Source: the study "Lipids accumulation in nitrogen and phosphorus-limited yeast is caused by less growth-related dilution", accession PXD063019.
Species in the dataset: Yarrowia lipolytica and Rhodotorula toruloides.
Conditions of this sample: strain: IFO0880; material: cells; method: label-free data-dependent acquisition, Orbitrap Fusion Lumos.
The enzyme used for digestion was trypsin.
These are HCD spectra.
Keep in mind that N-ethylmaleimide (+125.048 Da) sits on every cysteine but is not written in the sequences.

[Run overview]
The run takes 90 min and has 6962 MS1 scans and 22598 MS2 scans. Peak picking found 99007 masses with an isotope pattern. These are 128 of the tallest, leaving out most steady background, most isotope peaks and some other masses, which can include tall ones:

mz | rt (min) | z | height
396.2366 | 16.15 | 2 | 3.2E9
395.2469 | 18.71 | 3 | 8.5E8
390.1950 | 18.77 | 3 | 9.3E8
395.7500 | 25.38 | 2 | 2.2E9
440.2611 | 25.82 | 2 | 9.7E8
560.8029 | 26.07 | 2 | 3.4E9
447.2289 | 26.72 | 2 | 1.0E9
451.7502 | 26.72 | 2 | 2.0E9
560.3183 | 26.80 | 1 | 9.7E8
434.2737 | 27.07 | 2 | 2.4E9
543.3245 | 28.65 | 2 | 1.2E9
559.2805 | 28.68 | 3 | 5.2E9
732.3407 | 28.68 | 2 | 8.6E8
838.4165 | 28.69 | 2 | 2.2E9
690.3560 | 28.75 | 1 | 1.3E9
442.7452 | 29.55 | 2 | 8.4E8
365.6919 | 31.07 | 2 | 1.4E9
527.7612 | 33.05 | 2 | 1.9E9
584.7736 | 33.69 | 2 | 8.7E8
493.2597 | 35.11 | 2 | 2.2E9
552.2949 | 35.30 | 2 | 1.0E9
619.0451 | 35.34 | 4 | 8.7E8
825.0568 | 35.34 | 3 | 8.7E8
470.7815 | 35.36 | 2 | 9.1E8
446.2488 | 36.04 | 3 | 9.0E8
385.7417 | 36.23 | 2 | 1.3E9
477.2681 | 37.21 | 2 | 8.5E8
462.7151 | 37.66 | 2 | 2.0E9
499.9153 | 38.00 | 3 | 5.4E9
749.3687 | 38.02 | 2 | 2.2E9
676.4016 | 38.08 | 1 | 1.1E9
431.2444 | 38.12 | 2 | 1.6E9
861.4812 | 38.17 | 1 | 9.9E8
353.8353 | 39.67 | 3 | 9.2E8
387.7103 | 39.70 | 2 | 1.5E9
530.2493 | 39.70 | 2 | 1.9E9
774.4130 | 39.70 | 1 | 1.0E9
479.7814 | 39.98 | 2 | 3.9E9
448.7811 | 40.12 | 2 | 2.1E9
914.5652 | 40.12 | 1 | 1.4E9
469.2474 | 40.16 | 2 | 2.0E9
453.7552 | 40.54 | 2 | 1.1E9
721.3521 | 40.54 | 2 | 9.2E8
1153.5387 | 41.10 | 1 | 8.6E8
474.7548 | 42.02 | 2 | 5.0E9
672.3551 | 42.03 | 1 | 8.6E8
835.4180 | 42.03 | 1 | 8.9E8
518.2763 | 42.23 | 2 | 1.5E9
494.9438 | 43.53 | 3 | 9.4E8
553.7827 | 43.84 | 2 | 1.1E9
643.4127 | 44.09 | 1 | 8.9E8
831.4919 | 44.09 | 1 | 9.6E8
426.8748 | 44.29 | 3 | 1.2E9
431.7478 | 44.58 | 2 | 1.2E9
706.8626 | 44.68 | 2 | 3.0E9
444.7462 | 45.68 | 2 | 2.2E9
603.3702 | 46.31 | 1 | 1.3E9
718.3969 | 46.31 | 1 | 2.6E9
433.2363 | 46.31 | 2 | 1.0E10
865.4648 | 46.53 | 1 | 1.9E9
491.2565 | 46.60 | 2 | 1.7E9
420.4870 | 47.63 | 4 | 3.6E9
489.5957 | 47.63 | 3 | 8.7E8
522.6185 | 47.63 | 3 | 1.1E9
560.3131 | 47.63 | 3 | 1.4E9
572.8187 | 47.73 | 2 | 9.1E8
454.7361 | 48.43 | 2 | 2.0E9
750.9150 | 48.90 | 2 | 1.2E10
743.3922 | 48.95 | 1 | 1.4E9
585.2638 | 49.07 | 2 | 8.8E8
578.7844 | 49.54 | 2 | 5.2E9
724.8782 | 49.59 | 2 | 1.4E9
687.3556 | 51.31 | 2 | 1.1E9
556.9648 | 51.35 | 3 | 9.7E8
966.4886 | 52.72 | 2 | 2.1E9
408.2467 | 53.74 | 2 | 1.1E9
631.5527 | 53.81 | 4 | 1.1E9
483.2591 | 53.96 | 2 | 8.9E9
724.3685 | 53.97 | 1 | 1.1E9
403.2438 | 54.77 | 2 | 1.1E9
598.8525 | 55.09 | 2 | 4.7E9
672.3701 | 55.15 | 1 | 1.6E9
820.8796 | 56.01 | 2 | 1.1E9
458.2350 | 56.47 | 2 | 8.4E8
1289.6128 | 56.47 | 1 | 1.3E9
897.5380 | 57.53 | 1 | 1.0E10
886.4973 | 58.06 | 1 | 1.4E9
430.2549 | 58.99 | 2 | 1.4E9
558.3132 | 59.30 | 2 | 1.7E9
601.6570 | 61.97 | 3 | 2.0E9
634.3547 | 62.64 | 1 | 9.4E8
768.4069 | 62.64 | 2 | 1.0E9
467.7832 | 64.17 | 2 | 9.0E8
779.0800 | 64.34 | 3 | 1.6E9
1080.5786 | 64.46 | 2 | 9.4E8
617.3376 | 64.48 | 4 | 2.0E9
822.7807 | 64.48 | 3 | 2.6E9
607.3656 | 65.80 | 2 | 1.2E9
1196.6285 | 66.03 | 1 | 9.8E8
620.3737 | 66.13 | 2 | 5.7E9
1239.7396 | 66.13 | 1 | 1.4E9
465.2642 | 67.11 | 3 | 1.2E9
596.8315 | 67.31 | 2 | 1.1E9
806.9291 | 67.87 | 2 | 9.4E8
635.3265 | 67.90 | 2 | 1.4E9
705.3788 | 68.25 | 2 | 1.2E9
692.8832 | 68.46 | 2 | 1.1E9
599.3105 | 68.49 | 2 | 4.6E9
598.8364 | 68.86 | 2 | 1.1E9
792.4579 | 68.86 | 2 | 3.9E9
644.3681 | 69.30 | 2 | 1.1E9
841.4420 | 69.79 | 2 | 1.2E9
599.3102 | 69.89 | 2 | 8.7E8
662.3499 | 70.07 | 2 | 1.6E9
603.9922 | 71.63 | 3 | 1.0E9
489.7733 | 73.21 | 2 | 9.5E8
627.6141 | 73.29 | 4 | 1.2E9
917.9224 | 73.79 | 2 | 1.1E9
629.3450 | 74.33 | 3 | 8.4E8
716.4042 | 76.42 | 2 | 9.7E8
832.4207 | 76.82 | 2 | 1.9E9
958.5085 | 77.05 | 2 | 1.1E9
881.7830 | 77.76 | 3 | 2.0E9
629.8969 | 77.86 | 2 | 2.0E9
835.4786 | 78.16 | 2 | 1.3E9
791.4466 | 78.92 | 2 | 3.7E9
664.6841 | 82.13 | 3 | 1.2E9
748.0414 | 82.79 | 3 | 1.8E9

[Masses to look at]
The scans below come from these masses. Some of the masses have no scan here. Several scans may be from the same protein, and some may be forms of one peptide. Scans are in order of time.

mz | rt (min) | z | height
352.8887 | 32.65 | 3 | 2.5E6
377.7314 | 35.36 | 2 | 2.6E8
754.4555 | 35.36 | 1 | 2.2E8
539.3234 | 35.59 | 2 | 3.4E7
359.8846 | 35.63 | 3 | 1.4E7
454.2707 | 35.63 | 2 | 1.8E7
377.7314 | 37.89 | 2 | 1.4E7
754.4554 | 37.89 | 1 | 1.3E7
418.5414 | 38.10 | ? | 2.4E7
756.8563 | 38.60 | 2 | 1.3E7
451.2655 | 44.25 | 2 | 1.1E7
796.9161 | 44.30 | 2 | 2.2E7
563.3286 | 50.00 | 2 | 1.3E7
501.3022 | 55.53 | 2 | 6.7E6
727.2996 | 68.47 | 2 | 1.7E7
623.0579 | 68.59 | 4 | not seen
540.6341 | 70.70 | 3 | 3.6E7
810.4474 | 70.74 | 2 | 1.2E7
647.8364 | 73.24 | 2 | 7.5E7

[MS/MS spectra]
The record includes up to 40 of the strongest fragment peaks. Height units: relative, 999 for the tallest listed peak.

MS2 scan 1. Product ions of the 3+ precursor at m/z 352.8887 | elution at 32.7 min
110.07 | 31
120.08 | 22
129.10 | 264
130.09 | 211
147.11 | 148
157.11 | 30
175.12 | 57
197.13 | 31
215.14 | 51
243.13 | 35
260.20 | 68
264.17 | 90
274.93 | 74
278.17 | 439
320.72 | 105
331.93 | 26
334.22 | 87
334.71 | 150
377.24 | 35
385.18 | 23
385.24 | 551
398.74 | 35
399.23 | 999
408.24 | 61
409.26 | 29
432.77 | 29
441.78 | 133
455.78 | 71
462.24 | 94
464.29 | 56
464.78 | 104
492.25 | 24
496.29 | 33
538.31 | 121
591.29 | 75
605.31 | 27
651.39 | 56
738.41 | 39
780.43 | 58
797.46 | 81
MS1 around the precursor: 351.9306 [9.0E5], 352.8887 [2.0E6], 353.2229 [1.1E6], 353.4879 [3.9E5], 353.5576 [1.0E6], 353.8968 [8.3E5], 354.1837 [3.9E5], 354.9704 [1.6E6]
Interpretation: RRIEIELK (prob. 99%)
From: ubiquitinyl hydrolase 1 (FGENESH: predicted gene_7.201, A0A0K3CHG9)
Labelled peaks:
y1	147.11
y2	260.20
b2^2	157.11
b4^2	278.17
b5^2	334.71
b6	797.46
b6^2	399.23
b7^2	455.78
y1-H2O	129.10
y1-NH3	130.09
b3-NH3	409.26
b4-NH3	538.31
b5-NH3	651.39
b6-NH3	780.43
internal-IE-CO	215.14
internal-IE	243.13

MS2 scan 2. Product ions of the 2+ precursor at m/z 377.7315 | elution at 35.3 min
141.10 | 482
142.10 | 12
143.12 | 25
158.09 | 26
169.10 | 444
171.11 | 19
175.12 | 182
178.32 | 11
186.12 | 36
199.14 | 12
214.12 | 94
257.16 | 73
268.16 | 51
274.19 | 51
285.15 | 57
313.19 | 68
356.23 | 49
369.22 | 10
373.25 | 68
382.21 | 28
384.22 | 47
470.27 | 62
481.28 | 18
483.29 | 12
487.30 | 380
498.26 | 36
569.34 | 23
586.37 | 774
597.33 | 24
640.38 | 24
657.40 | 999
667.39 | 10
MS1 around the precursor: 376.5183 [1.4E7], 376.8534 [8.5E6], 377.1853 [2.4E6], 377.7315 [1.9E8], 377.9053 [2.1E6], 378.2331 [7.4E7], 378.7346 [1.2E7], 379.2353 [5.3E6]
Interpretation: PAVNVVR (prob. 99%)
From: ATP synthase F(0) complex subunit e, mitochondrial (Rt10032_c02g0764, A0A511K8S9)
Labelled peaks:
y1	175.12
y2	274.19
y3	373.25
y4	487.30
y5	586.37
y6	657.40
b2	169.10
b3	268.16
b4	382.21
b5	481.28
y1-NH3	158.09
y2-NH3	257.16
y3-NH3	356.23
y4-NH3	470.27
y5-NH3	569.34
y6-NH3	640.38
a2	141.10
p-NH3^2	369.22
internal-AV-CO	143.12
internal-AV	171.11
internal-VN-CO	186.12
internal-VV	199.14
internal-VN	214.12
internal-AVN	285.15
internal-VNV	313.19
internal-AVNV	384.22

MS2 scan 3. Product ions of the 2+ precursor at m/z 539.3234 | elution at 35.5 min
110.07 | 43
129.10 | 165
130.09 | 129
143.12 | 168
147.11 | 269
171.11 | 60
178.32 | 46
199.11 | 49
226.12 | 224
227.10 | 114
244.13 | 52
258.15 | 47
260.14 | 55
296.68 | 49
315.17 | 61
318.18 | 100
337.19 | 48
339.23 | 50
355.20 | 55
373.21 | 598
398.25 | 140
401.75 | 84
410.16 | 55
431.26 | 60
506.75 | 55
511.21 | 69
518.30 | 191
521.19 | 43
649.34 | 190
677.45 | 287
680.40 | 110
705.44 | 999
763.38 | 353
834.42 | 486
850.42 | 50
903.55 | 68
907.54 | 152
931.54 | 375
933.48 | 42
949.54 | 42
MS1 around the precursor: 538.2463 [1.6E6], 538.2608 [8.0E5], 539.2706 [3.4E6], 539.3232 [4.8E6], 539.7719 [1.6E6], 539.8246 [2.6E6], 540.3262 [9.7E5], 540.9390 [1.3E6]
Interpretation: GLARPPLPEK (prob. 99%)
From: BY PROTMAP: gi|472583685|gb|EMS21309.1| glutamyl-trna synthetase [Rhodosporidium toruloides NP11] gi|647403271|emb|CDR49413.1| RHTO0S26e01222g1_1 [Rhodosporidium toruloides] (FGENESH: predicted gene_4.176, A0A0K3C9V1)
Labelled peaks:
y1	147.11
y3	373.21
y6	680.40
y8	907.54
b2	171.11
b4	398.25
b6^2	296.68
b7	705.44
b8^2	401.75
b9	931.54
y1-H2O	129.10
y1-NH3	130.09
y2-H2O	258.15
y3-H2O	355.20
a2	143.12
a7	677.45
internal-PE-CO	199.11
internal-PE	227.10
Looks chimeric with: GSVANMSLGGGK, charge 2, m/z 539.27; its peaks: b3 244.13, b4 315.17, y4 318.18, y5 431.26, y6 518.30, y7 649.34, y8 763.38, y9 834.42, y10 933.48

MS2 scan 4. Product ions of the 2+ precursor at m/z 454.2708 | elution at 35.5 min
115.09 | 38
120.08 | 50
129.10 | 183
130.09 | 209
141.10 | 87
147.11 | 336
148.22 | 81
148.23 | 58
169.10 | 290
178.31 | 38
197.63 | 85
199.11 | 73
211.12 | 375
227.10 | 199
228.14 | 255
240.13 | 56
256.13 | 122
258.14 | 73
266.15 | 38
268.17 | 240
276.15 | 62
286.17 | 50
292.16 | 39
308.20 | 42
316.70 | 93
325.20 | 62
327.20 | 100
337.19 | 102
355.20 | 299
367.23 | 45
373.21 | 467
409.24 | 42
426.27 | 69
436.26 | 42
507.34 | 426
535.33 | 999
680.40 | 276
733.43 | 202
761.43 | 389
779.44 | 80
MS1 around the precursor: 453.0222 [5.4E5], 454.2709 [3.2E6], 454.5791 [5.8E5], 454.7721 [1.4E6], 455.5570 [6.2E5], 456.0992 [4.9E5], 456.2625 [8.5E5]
Against scan 3, this peptide measures about 170.11 Da lighter. The peaks in common include scan 3's y1, y3 and y6. Moved by the same mass, divided by the ion's charge: scan 3's b4 to 228.14 (b2 here), b7 to 535.33 (b5 here), b8^2 to 316.70 (b6^2 here), b9 to 761.43 (b7 here).
Interpretation: ARPPLPEK (prob. 98%)
From: BY PROTMAP: gi|472583685|gb|EMS21309.1| glutamyl-trna synthetase [Rhodosporidium toruloides NP11] gi|647403271|emb|CDR49413.1| RHTO0S26e01222g1_1 [Rhodosporidium toruloides] (FGENESH: predicted gene_4.176, A0A0K3C9V1)
Labelled peaks:
y1	147.11
y2	276.15
y3	373.21
y6	680.40
b2	228.14
b3	325.20
b5	535.33
b6^2	316.70
b7	761.43
y1-H2O	129.10
y1-NH3	130.09
y2-H2O	258.14
y3-H2O	355.20
b2-NH3	211.12
a5	507.34
a7	733.43
internal-PE-CO	199.11
internal-PE	227.10
internal-PPL	308.20

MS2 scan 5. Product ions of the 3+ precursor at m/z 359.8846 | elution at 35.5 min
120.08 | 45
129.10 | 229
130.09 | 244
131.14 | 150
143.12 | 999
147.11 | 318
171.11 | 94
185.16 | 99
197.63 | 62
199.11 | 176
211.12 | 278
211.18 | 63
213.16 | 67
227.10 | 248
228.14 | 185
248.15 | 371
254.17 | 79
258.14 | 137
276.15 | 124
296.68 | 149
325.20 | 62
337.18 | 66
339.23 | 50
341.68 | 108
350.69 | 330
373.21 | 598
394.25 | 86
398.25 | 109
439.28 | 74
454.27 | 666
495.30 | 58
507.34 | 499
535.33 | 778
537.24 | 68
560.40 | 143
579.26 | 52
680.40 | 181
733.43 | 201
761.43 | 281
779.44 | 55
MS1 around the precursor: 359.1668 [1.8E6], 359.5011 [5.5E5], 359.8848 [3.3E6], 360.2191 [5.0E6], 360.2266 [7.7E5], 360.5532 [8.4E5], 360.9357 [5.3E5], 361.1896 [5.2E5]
Same neutral mass as scan 3, in a different charge state and at about the same time. Recurring here: scan 3's b2, b4, b6^2, y1, y3 and y6.
Interpretation: GLARPPLPEK (prob. 99%)
From: BY PROTMAP: gi|472583685|gb|EMS21309.1| glutamyl-trna synthetase [Rhodosporidium toruloides NP11] gi|647403271|emb|CDR49413.1| RHTO0S26e01222g1_1 [Rhodosporidium toruloides] (FGENESH: predicted gene_4.176, A0A0K3C9V1)
Labelled peaks:
y1	147.11
y2	276.15
y3	373.21
y6	680.40
y8^2	454.27
b2	171.11
b4	398.25
b5	495.30
b5^2	248.15
b6^2	296.68
y1-H2O	129.10
y1-NH3	130.09
y2-H2O	258.14
a2	143.12
internal-PE-CO	199.11
internal-PE	227.10
internal-AR	228.14
internal-ARP	325.20

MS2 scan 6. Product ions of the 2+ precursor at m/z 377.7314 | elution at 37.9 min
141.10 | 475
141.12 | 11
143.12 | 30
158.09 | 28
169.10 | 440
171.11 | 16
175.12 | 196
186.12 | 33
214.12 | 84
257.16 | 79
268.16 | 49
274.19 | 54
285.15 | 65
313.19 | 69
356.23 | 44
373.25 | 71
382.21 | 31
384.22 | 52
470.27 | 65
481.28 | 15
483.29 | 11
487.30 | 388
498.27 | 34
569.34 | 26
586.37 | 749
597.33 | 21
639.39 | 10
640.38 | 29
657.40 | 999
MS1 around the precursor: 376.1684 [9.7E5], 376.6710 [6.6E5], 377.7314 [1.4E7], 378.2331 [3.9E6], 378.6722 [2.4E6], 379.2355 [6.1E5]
Same precursor as scan 2, but 3 min later. Shared peaks include that scan's b4, b5, y1, y2, y3, y4, y5 and y6.
Interpretation: PAVNVVR (prob. 99%)
From: ATP synthase F(0) complex subunit e, mitochondrial (Rt10032_c02g0764, A0A511K8S9)
Labelled peaks:
y1	175.12
y2	274.19
y3	373.25
y4	487.30
y5	586.37
y6	657.40
b2	169.10
b3	268.16
b4	382.21
b5	481.28
y1-NH3	158.09
y2-NH3	257.16
y3-NH3	356.23
y4-NH3	470.27
y5-NH3	569.34
y6-NH3	640.38
a2	141.10
internal-AV-CO	143.12
internal-AV	171.11
internal-VN-CO	186.12
internal-VN	214.12
internal-AVN	285.15
internal-VNV	313.19
internal-AVNV	384.22

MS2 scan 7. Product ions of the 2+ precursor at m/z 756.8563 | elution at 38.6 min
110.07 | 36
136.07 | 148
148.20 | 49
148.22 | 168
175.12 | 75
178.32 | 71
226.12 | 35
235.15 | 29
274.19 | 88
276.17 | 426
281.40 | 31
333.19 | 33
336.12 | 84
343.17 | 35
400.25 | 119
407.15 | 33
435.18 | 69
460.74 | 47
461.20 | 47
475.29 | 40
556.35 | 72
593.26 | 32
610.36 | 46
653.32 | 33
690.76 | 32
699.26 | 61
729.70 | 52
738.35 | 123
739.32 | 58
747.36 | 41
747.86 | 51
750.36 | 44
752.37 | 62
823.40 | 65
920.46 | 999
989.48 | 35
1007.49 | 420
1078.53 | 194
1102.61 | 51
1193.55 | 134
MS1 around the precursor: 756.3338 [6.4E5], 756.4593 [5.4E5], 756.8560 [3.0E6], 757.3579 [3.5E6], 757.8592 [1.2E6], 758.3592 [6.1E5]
Interpretation: VGYDASPASGQFASR (prob. 99%)
From: BY PROTMAP: gi|647398343|emb|CDR42166.1| RHTO0S06e10528g1_1 [Rhodosporidium toruloides] (FGENESH: predicted gene_3.602, A0A0K3CCN0)
Labelled peaks:
y1	175.12
y3	333.19
y7	752.37
y8	823.40
y9	920.46
y9^2	460.74
y10	1007.49
y11	1078.53
y12	1193.55
b4	435.18
b6	593.26
y10-H2O	989.48
p-H2O^2	747.86
internal-GYD	336.12
imm. Y	136.07

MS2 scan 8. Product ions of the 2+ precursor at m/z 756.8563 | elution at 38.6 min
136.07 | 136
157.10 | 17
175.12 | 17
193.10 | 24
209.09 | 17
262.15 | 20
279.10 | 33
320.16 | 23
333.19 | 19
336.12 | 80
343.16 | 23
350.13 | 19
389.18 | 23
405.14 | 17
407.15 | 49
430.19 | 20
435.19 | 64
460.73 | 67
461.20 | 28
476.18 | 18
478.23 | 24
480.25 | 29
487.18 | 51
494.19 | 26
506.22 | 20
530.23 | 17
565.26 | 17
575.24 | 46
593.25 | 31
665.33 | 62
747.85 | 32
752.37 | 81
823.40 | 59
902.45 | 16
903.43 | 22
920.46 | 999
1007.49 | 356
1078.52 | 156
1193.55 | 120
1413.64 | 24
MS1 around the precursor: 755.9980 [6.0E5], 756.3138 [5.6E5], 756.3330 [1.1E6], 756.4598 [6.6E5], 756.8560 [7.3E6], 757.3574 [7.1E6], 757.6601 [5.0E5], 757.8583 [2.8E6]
The same precursor as scan 7 and at about the same time. The peaks in common include that scan's y3, y7, y8, y9, y9^2, y10, y11 and y12.
Interpretation: VGYDASPASGQFASR (prob. 99%)
From: BY PROTMAP: gi|647398343|emb|CDR42166.1| RHTO0S06e10528g1_1 [Rhodosporidium toruloides] (FGENESH: predicted gene_3.602, A0A0K3CCN0)
Labelled peaks:
y1	175.12
y2	262.15
y3	333.19
y4	480.25
y6	665.33
y7	752.37
y8	823.40
y9	920.46
y9^2	460.73
y10	1007.49
y11	1078.52
y12	1193.55
y14	1413.64
b2	157.10
b3	320.16
b4	435.19
b5	506.22
b6	593.25
y9-H2O	902.45
y9-NH3	903.43
b6-H2O	575.24
a5	478.23
a6	565.26
p-H2O^2	747.85
internal-YD	279.10
internal-GYD	336.12
internal-SPAS	343.16
internal-YDA	350.13
internal-GYDA	407.15
imm. Y	136.07

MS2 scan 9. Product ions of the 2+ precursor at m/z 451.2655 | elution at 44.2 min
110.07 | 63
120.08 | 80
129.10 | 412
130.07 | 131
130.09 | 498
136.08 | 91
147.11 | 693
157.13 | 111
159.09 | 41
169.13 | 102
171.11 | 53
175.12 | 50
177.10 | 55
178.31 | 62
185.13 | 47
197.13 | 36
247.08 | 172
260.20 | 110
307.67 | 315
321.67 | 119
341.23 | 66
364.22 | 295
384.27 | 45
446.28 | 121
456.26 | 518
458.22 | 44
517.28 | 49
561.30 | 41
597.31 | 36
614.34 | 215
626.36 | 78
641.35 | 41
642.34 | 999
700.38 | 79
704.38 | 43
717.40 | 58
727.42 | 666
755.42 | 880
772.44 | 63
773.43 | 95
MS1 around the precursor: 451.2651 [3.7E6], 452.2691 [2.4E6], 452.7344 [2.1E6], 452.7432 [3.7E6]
Interpretation: ALRDWIK (prob. 98%)
From: Proteophosphoglycan ppg4 (FGENESH: predicted gene_14.109, A0A0K3CNX5)
Labelled peaks:
y1	147.11
y2	260.20
y3	446.28
y4	561.30
y5	717.40
b2	185.13
b3	341.23
b4	456.26
b5	642.34
b5^2	321.67
b6	755.42
y1-H2O	129.10
y1-NH3	130.09
y5-NH3	700.38
a2	157.13
a5	614.34
a6	727.42
internal-RDW	458.22
imm. W	159.09

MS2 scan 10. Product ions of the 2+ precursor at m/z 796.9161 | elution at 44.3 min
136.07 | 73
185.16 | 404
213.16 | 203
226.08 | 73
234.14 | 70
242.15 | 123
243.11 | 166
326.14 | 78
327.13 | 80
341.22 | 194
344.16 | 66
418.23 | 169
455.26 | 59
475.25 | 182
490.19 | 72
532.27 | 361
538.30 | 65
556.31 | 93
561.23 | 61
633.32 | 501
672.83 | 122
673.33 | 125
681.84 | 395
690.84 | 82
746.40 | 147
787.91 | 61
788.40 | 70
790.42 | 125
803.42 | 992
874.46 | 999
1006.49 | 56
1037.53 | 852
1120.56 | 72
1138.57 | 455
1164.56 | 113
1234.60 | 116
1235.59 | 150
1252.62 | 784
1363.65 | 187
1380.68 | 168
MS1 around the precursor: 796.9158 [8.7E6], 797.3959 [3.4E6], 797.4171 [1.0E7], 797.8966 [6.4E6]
Interpretation: VLQNTYAGLTGGPSSK (prob. 99%)
From: BY PROTMAP: gi|472586672|gb|EMS24191.1| ABC fatty acid transporter [Rhodosporidium toruloides NP11] (FGENESH: predicted gene_3.366, A0A0K3C8J8)
Labelled peaks:
y2	234.14
y4	418.23
y5	475.25
y6	532.27
y7	633.32
y8	746.40
y9	803.42
y10	874.46
y11	1037.53
y12	1138.57
y13	1252.62
y14	1380.68
y14^2	690.84
b2	213.16
b3	341.22
b4	455.26
b5	556.31
y12-H2O	1120.56
y13-H2O	1234.60
y13-NH3	1235.59
y14-NH3	1363.65
y14-H2O^2	681.84
b5-H2O	538.30
a2	185.16
p-H2O^2	787.91
p-NH3^2	788.40
internal-LQ	242.15
internal-QN	243.11
internal-QNT-H2O	326.14
internal-QNT	344.16
imm. Y	136.07

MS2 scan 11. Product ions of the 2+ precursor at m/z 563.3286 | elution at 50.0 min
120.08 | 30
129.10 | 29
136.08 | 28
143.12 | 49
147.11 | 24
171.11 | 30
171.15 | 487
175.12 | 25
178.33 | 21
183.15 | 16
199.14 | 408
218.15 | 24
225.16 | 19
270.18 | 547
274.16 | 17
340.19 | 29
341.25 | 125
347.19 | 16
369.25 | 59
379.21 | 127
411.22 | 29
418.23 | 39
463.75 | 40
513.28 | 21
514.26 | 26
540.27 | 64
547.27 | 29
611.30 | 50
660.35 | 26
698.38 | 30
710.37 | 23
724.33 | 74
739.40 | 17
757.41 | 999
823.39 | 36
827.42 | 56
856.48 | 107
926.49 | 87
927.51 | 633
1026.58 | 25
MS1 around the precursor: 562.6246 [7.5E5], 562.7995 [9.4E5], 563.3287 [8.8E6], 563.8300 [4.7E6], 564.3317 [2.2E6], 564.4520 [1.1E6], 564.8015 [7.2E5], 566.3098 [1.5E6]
Interpretation: VVAVPLEAEAK (prob. 99%)
From: Proteophosphoglycan ppg4 (FGENESH: predicted gene_14.109, A0A0K3CNX5)
Labelled peaks:
y1	147.11
y2	218.15
y3	347.19
y4	418.23
y5	547.27
y6	660.35
y7	757.41
y7^2	379.21
y8	856.48
y9	927.51
y10	1026.58
b2	199.14
b3	270.18
b4	369.25
y1-H2O	129.10
y7-H2O	739.40
a2	171.15
a4	341.25
internal-VA-CO	143.12
internal-VA	171.11
internal-PLE	340.19
internal-PLEA	411.22
internal-PLEAE	540.27
internal-PLEAEA	611.30

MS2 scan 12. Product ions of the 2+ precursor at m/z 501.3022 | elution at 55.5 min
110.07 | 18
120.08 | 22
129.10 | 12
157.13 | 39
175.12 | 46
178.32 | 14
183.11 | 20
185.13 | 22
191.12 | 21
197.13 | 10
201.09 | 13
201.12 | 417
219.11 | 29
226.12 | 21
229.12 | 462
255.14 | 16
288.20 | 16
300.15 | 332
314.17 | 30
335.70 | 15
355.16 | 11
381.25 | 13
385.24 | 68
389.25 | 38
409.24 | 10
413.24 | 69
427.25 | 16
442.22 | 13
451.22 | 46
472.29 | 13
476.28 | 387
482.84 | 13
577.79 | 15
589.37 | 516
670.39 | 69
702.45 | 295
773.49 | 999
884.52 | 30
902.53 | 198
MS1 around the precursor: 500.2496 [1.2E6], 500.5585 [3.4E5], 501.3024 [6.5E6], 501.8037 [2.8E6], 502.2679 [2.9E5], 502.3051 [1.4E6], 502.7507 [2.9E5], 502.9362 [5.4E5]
Interpretation: VEALISTLR (prob. 99%)
From: Mediator of RNA polymerase II transcription subunit 4 (MED4, A0A2T0A945)
Labelled peaks:
y1	175.12
y2	288.20
y3	389.25
y4	476.28
y5	589.37
y6	702.45
y7	773.49
y8	902.53
b2	229.12
b3	300.15
b4	413.24
y8-H2O	884.52
a2	201.12
a4	385.24
internal-AL-CO	157.13
internal-AL	185.13
internal-EA	201.09
internal-EAL	314.17
internal-EALI	427.25

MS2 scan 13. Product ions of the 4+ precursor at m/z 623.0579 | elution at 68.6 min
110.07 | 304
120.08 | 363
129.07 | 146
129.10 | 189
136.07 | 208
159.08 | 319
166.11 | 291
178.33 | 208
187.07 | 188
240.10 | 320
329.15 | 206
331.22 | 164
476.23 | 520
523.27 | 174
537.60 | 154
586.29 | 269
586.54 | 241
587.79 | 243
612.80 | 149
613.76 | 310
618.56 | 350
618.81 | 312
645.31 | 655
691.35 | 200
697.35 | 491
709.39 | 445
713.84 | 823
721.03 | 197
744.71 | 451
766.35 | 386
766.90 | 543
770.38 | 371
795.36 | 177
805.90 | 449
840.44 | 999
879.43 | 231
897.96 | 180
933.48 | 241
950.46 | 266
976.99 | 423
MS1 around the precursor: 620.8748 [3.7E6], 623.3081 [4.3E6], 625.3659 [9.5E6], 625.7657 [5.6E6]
Interpretation: [Acetyl]-SQAAHSAAIALHDLEAAENTDRR (prob. 99%)
From: BY PROTMAP: gi|472587181|gb|EMS24680.1| Major Facilitator Superfamily protein [Rhodosporidium toruloides NP11] gi|647394631|emb|CDR35864.1| RHTO0S01e08900g1_1 [Rhodosporidium toruloides] (FGENESH: predicted gene_2.484, A0A0K3C701)
Labelled peaks:
y2	331.22
y2^2	166.11
y10^2	587.79
y11^2	645.31
y12^2	713.84
y12^3	476.23
y13^2	770.38
y14^2	805.90
y14^3	537.60
y16^2	897.96
y17^2	933.48
y18^2	976.99
y19^3	697.35
y20^3	721.03
y21^3	744.71
b3	329.15
b8	766.35
b9	879.43
b10	950.46
b2-H2O	240.10
p-H2O^4	618.56
p-NH3^4	618.81
internal-SA	159.08
imm. H	110.07

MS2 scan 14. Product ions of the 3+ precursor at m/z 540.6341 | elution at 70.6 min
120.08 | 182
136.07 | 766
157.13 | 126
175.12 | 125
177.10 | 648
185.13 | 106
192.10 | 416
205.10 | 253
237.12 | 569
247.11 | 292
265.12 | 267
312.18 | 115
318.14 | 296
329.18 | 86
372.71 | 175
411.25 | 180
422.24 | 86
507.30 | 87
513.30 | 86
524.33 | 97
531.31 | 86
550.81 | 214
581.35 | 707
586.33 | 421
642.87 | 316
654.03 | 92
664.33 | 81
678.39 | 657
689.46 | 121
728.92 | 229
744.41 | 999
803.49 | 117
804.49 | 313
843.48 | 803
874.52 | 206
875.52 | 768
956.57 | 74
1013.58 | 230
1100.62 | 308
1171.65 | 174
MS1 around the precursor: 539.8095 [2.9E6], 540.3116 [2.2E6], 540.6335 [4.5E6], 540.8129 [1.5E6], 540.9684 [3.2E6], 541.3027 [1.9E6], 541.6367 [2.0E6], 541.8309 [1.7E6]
Interpretation: YTALASGIVYGIVHR (prob. 99%)
From: ATP synthase F(0) complex subunit e, mitochondrial (Rt10032_c02g0764, A0A511K8S9)
Labelled peaks:
y1	175.12
y2	312.18
y3	411.25
y4	524.33
y5	581.35
y6	744.41
y6^2	372.71
y7	843.48
y7^2	422.24
y8	956.57
y9	1013.58
y9^2	507.30
y10	1100.62
y10^2	550.81
y11	1171.65
y11^2	586.33
y12^2	642.87
y13^2	678.39
y14^2	728.92
b2	265.12
b7	664.33
b2-H2O	247.11
b3-H2O	318.14
a2	237.12
internal-AL-CO	157.13
internal-AL	185.13
internal-LASG	329.18
imm. Y	136.07

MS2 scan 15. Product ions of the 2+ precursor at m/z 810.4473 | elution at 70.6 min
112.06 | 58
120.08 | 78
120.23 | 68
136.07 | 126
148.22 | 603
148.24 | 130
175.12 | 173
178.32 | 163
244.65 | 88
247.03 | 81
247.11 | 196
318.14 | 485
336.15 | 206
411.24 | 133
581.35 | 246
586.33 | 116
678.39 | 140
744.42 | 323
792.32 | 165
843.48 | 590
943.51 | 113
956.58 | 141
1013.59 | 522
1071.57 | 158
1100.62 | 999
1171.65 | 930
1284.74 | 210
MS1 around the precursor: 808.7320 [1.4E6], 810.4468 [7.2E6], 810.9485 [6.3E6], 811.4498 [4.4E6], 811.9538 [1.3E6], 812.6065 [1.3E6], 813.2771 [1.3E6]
Same neutral mass as scan 14, at another charge and at about the same time. The peaks in common include scan 14's y6, y7, y8, y9, y10, y11, y11^2 and y13^2.
Interpretation: YTALASGIVYGIVHR (prob. 99%)
From: ATP synthase F(0) complex subunit e, mitochondrial (Rt10032_c02g0764, A0A511K8S9)
Labelled peaks:
y1	175.12
y3	411.24
y5	581.35
y6	744.42
y7	843.48
y8	956.58
y9	1013.59
y10	1100.62
y11	1171.65
y11^2	586.33
y12	1284.74
y13^2	678.39
b3	336.15
b2-H2O	247.11
b3-H2O	318.14
imm. Y	136.07

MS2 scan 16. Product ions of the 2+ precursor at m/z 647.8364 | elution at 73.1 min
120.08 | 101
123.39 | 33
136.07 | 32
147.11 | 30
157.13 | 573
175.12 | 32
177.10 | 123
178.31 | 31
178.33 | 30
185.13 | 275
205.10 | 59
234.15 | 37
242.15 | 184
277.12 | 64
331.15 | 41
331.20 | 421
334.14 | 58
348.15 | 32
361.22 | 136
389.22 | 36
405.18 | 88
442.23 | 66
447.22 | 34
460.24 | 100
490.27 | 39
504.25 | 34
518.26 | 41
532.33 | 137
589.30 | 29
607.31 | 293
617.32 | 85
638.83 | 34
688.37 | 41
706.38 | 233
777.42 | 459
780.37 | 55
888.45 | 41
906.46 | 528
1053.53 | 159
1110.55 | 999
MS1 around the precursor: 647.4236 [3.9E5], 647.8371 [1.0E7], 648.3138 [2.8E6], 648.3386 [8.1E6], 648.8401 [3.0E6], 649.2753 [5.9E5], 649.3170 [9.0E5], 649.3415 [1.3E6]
Interpretation: ALGFEAVFEPSK (prob. 99%)
From: BY PROTMAP: gi|472586754|gb|EMS24273.1| signal recognition particle subunit SRP19 [Rhodosporidium toruloides NP11] gi|647398167|emb|CDR41797.1| RHTO0S06e06502g1_1 [Rhodosporidium toruloides] (FGENESH: predicted gene_3.440, A0A0K3CB61)
Labelled peaks:
y1	147.11
y2	234.15
y3	331.20
y4	460.24
y5	607.31
y6	706.38
y7	777.42
y8	906.46
y9	1053.53
y10	1110.55
b2	185.13
b3	242.15
b4	389.22
b5	518.26
b6	589.30
b7	688.37
y4-H2O	442.23
y8-H2O	888.45
a2	157.13
a4	361.22
a5	490.27
p-H2O^2	638.83
internal-GF-CO	177.10
internal-GF	205.10
internal-FE	277.12
internal-GFE	334.14
internal-FEA	348.15
internal-GFEA	405.18
internal-LGFE	447.22
imm. F	120.08

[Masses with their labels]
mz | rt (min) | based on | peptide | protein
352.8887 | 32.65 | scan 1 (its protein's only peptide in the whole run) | RRIEIELK | ubiquitinyl hydrolase 1 (A0A0K3CHG9) (rests on one peptide)
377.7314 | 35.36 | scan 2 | PAVNVVR | ATP synthase F(0) complex subunit e, mitochondrial (A0A511K8S9)
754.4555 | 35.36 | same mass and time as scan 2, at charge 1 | PAVNVVR | ATP synthase F(0) complex subunit e, mitochondrial (A0A511K8S9)
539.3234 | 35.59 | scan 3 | GLARPPLPEK | BY PROTMAP: gi|472583685|gb|EMS21309.1| glutamyl-trna synthetase [Rhodosporidium toruloides NP11] gi|647403271|emb|CDR49413.1| RHTO0S26e01222g1_1 [Rhodosporidium toruloides] (A0A0K3C9V1)
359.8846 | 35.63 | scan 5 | GLARPPLPEK | BY PROTMAP: gi|472583685|gb|EMS21309.1| glutamyl-trna synthetase [Rhodosporidium toruloides NP11] gi|647403271|emb|CDR49413.1| RHTO0S26e01222g1_1 [Rhodosporidium toruloides] (A0A0K3C9V1)
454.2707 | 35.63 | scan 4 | ARPPLPEK | BY PROTMAP: gi|472583685|gb|EMS21309.1| glutamyl-trna synthetase [Rhodosporidium toruloides NP11] gi|647403271|emb|CDR49413.1| RHTO0S26e01222g1_1 [Rhodosporidium toruloides] (A0A0K3C9V1)
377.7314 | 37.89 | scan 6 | PAVNVVR | ATP synthase F(0) complex subunit e, mitochondrial (A0A511K8S9)
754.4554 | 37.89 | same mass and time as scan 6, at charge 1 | PAVNVVR | ATP synthase F(0) complex subunit e, mitochondrial (A0A511K8S9)
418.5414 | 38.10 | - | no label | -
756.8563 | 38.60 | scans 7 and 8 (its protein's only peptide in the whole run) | VGYDASPASGQFASR | BY PROTMAP: gi|647398343|emb|CDR42166.1| RHTO0S06e10528g1_1 [Rhodosporidium toruloides] (A0A0K3CCN0) (rests on one peptide)
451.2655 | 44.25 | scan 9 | ALRDWIK | Proteophosphoglycan ppg4 (A0A0K3CNX5)
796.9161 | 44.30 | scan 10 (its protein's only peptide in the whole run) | VLQNTYAGLTGGPSSK | BY PROTMAP: gi|472586672|gb|EMS24191.1| ABC fatty acid transporter [Rhodosporidium toruloides NP11] (A0A0K3C8J8) (rests on one peptide)
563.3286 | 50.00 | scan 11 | VVAVPLEAEAK | Proteophosphoglycan ppg4 (A0A0K3CNX5)
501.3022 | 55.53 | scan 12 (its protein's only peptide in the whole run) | VEALISTLR | MED4 (rests on one peptide)
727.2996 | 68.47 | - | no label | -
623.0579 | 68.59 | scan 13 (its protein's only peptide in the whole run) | [Acetyl]-SQAAHSAAIALHDLEAAENTDRR | BY PROTMAP: gi|472587181|gb|EMS24680.1| Major Facilitator Superfamily protein [Rhodosporidium toruloides NP11] gi|647394631|emb|CDR35864.1| RHTO0S01e08900g1_1 [Rhodosporidium toruloides] (A0A0K3C701) (rests on one peptide)
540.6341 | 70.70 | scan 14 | YTALASGIVYGIVHR | ATP synthase F(0) complex subunit e, mitochondrial (A0A511K8S9)
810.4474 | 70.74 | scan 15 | YTALASGIVYGIVHR | ATP synthase F(0) complex subunit e, mitochondrial (A0A511K8S9)
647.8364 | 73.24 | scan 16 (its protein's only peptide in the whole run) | ALGFEAVFEPSK | BY PROTMAP: gi|472586754|gb|EMS24273.1| signal recognition particle subunit SRP19 [Rhodosporidium toruloides NP11] gi|647398167|emb|CDR41797.1| RHTO0S06e06502g1_1 [Rhodosporidium toruloides] (A0A0K3CB61) (rests on one peptide)

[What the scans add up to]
- Scans 2, 6, 14 and 15: 2 peptides of ATP synthase F(0) complex subunit e, mitochondrial (Rt10032_c02g0764, A0A511K8S9). These scans cover residues 4-25 of its 124 residues.
- Scans 3, 4 and 5: 2 peptides of BY PROTMAP: gi|472583685|gb|EMS21309.1| glutamyl-trna synthetase [Rhodosporidium toruloides NP11] gi|647403271|emb|CDR49413.1| RHTO0S26e01222g1_1 [Rhodosporidium toruloides] (FGENESH: predicted gene_4.176, A0A0K3C9V1). These scans cover residues 159-168 of its 270 residues.
- Scans 9 and 11: 2 peptides of Proteophosphoglycan ppg4 (FGENESH: predicted gene_14.109, A0A0K3CNX5). These scans cover residues 471-481 and 602-608 of its 1054 residues.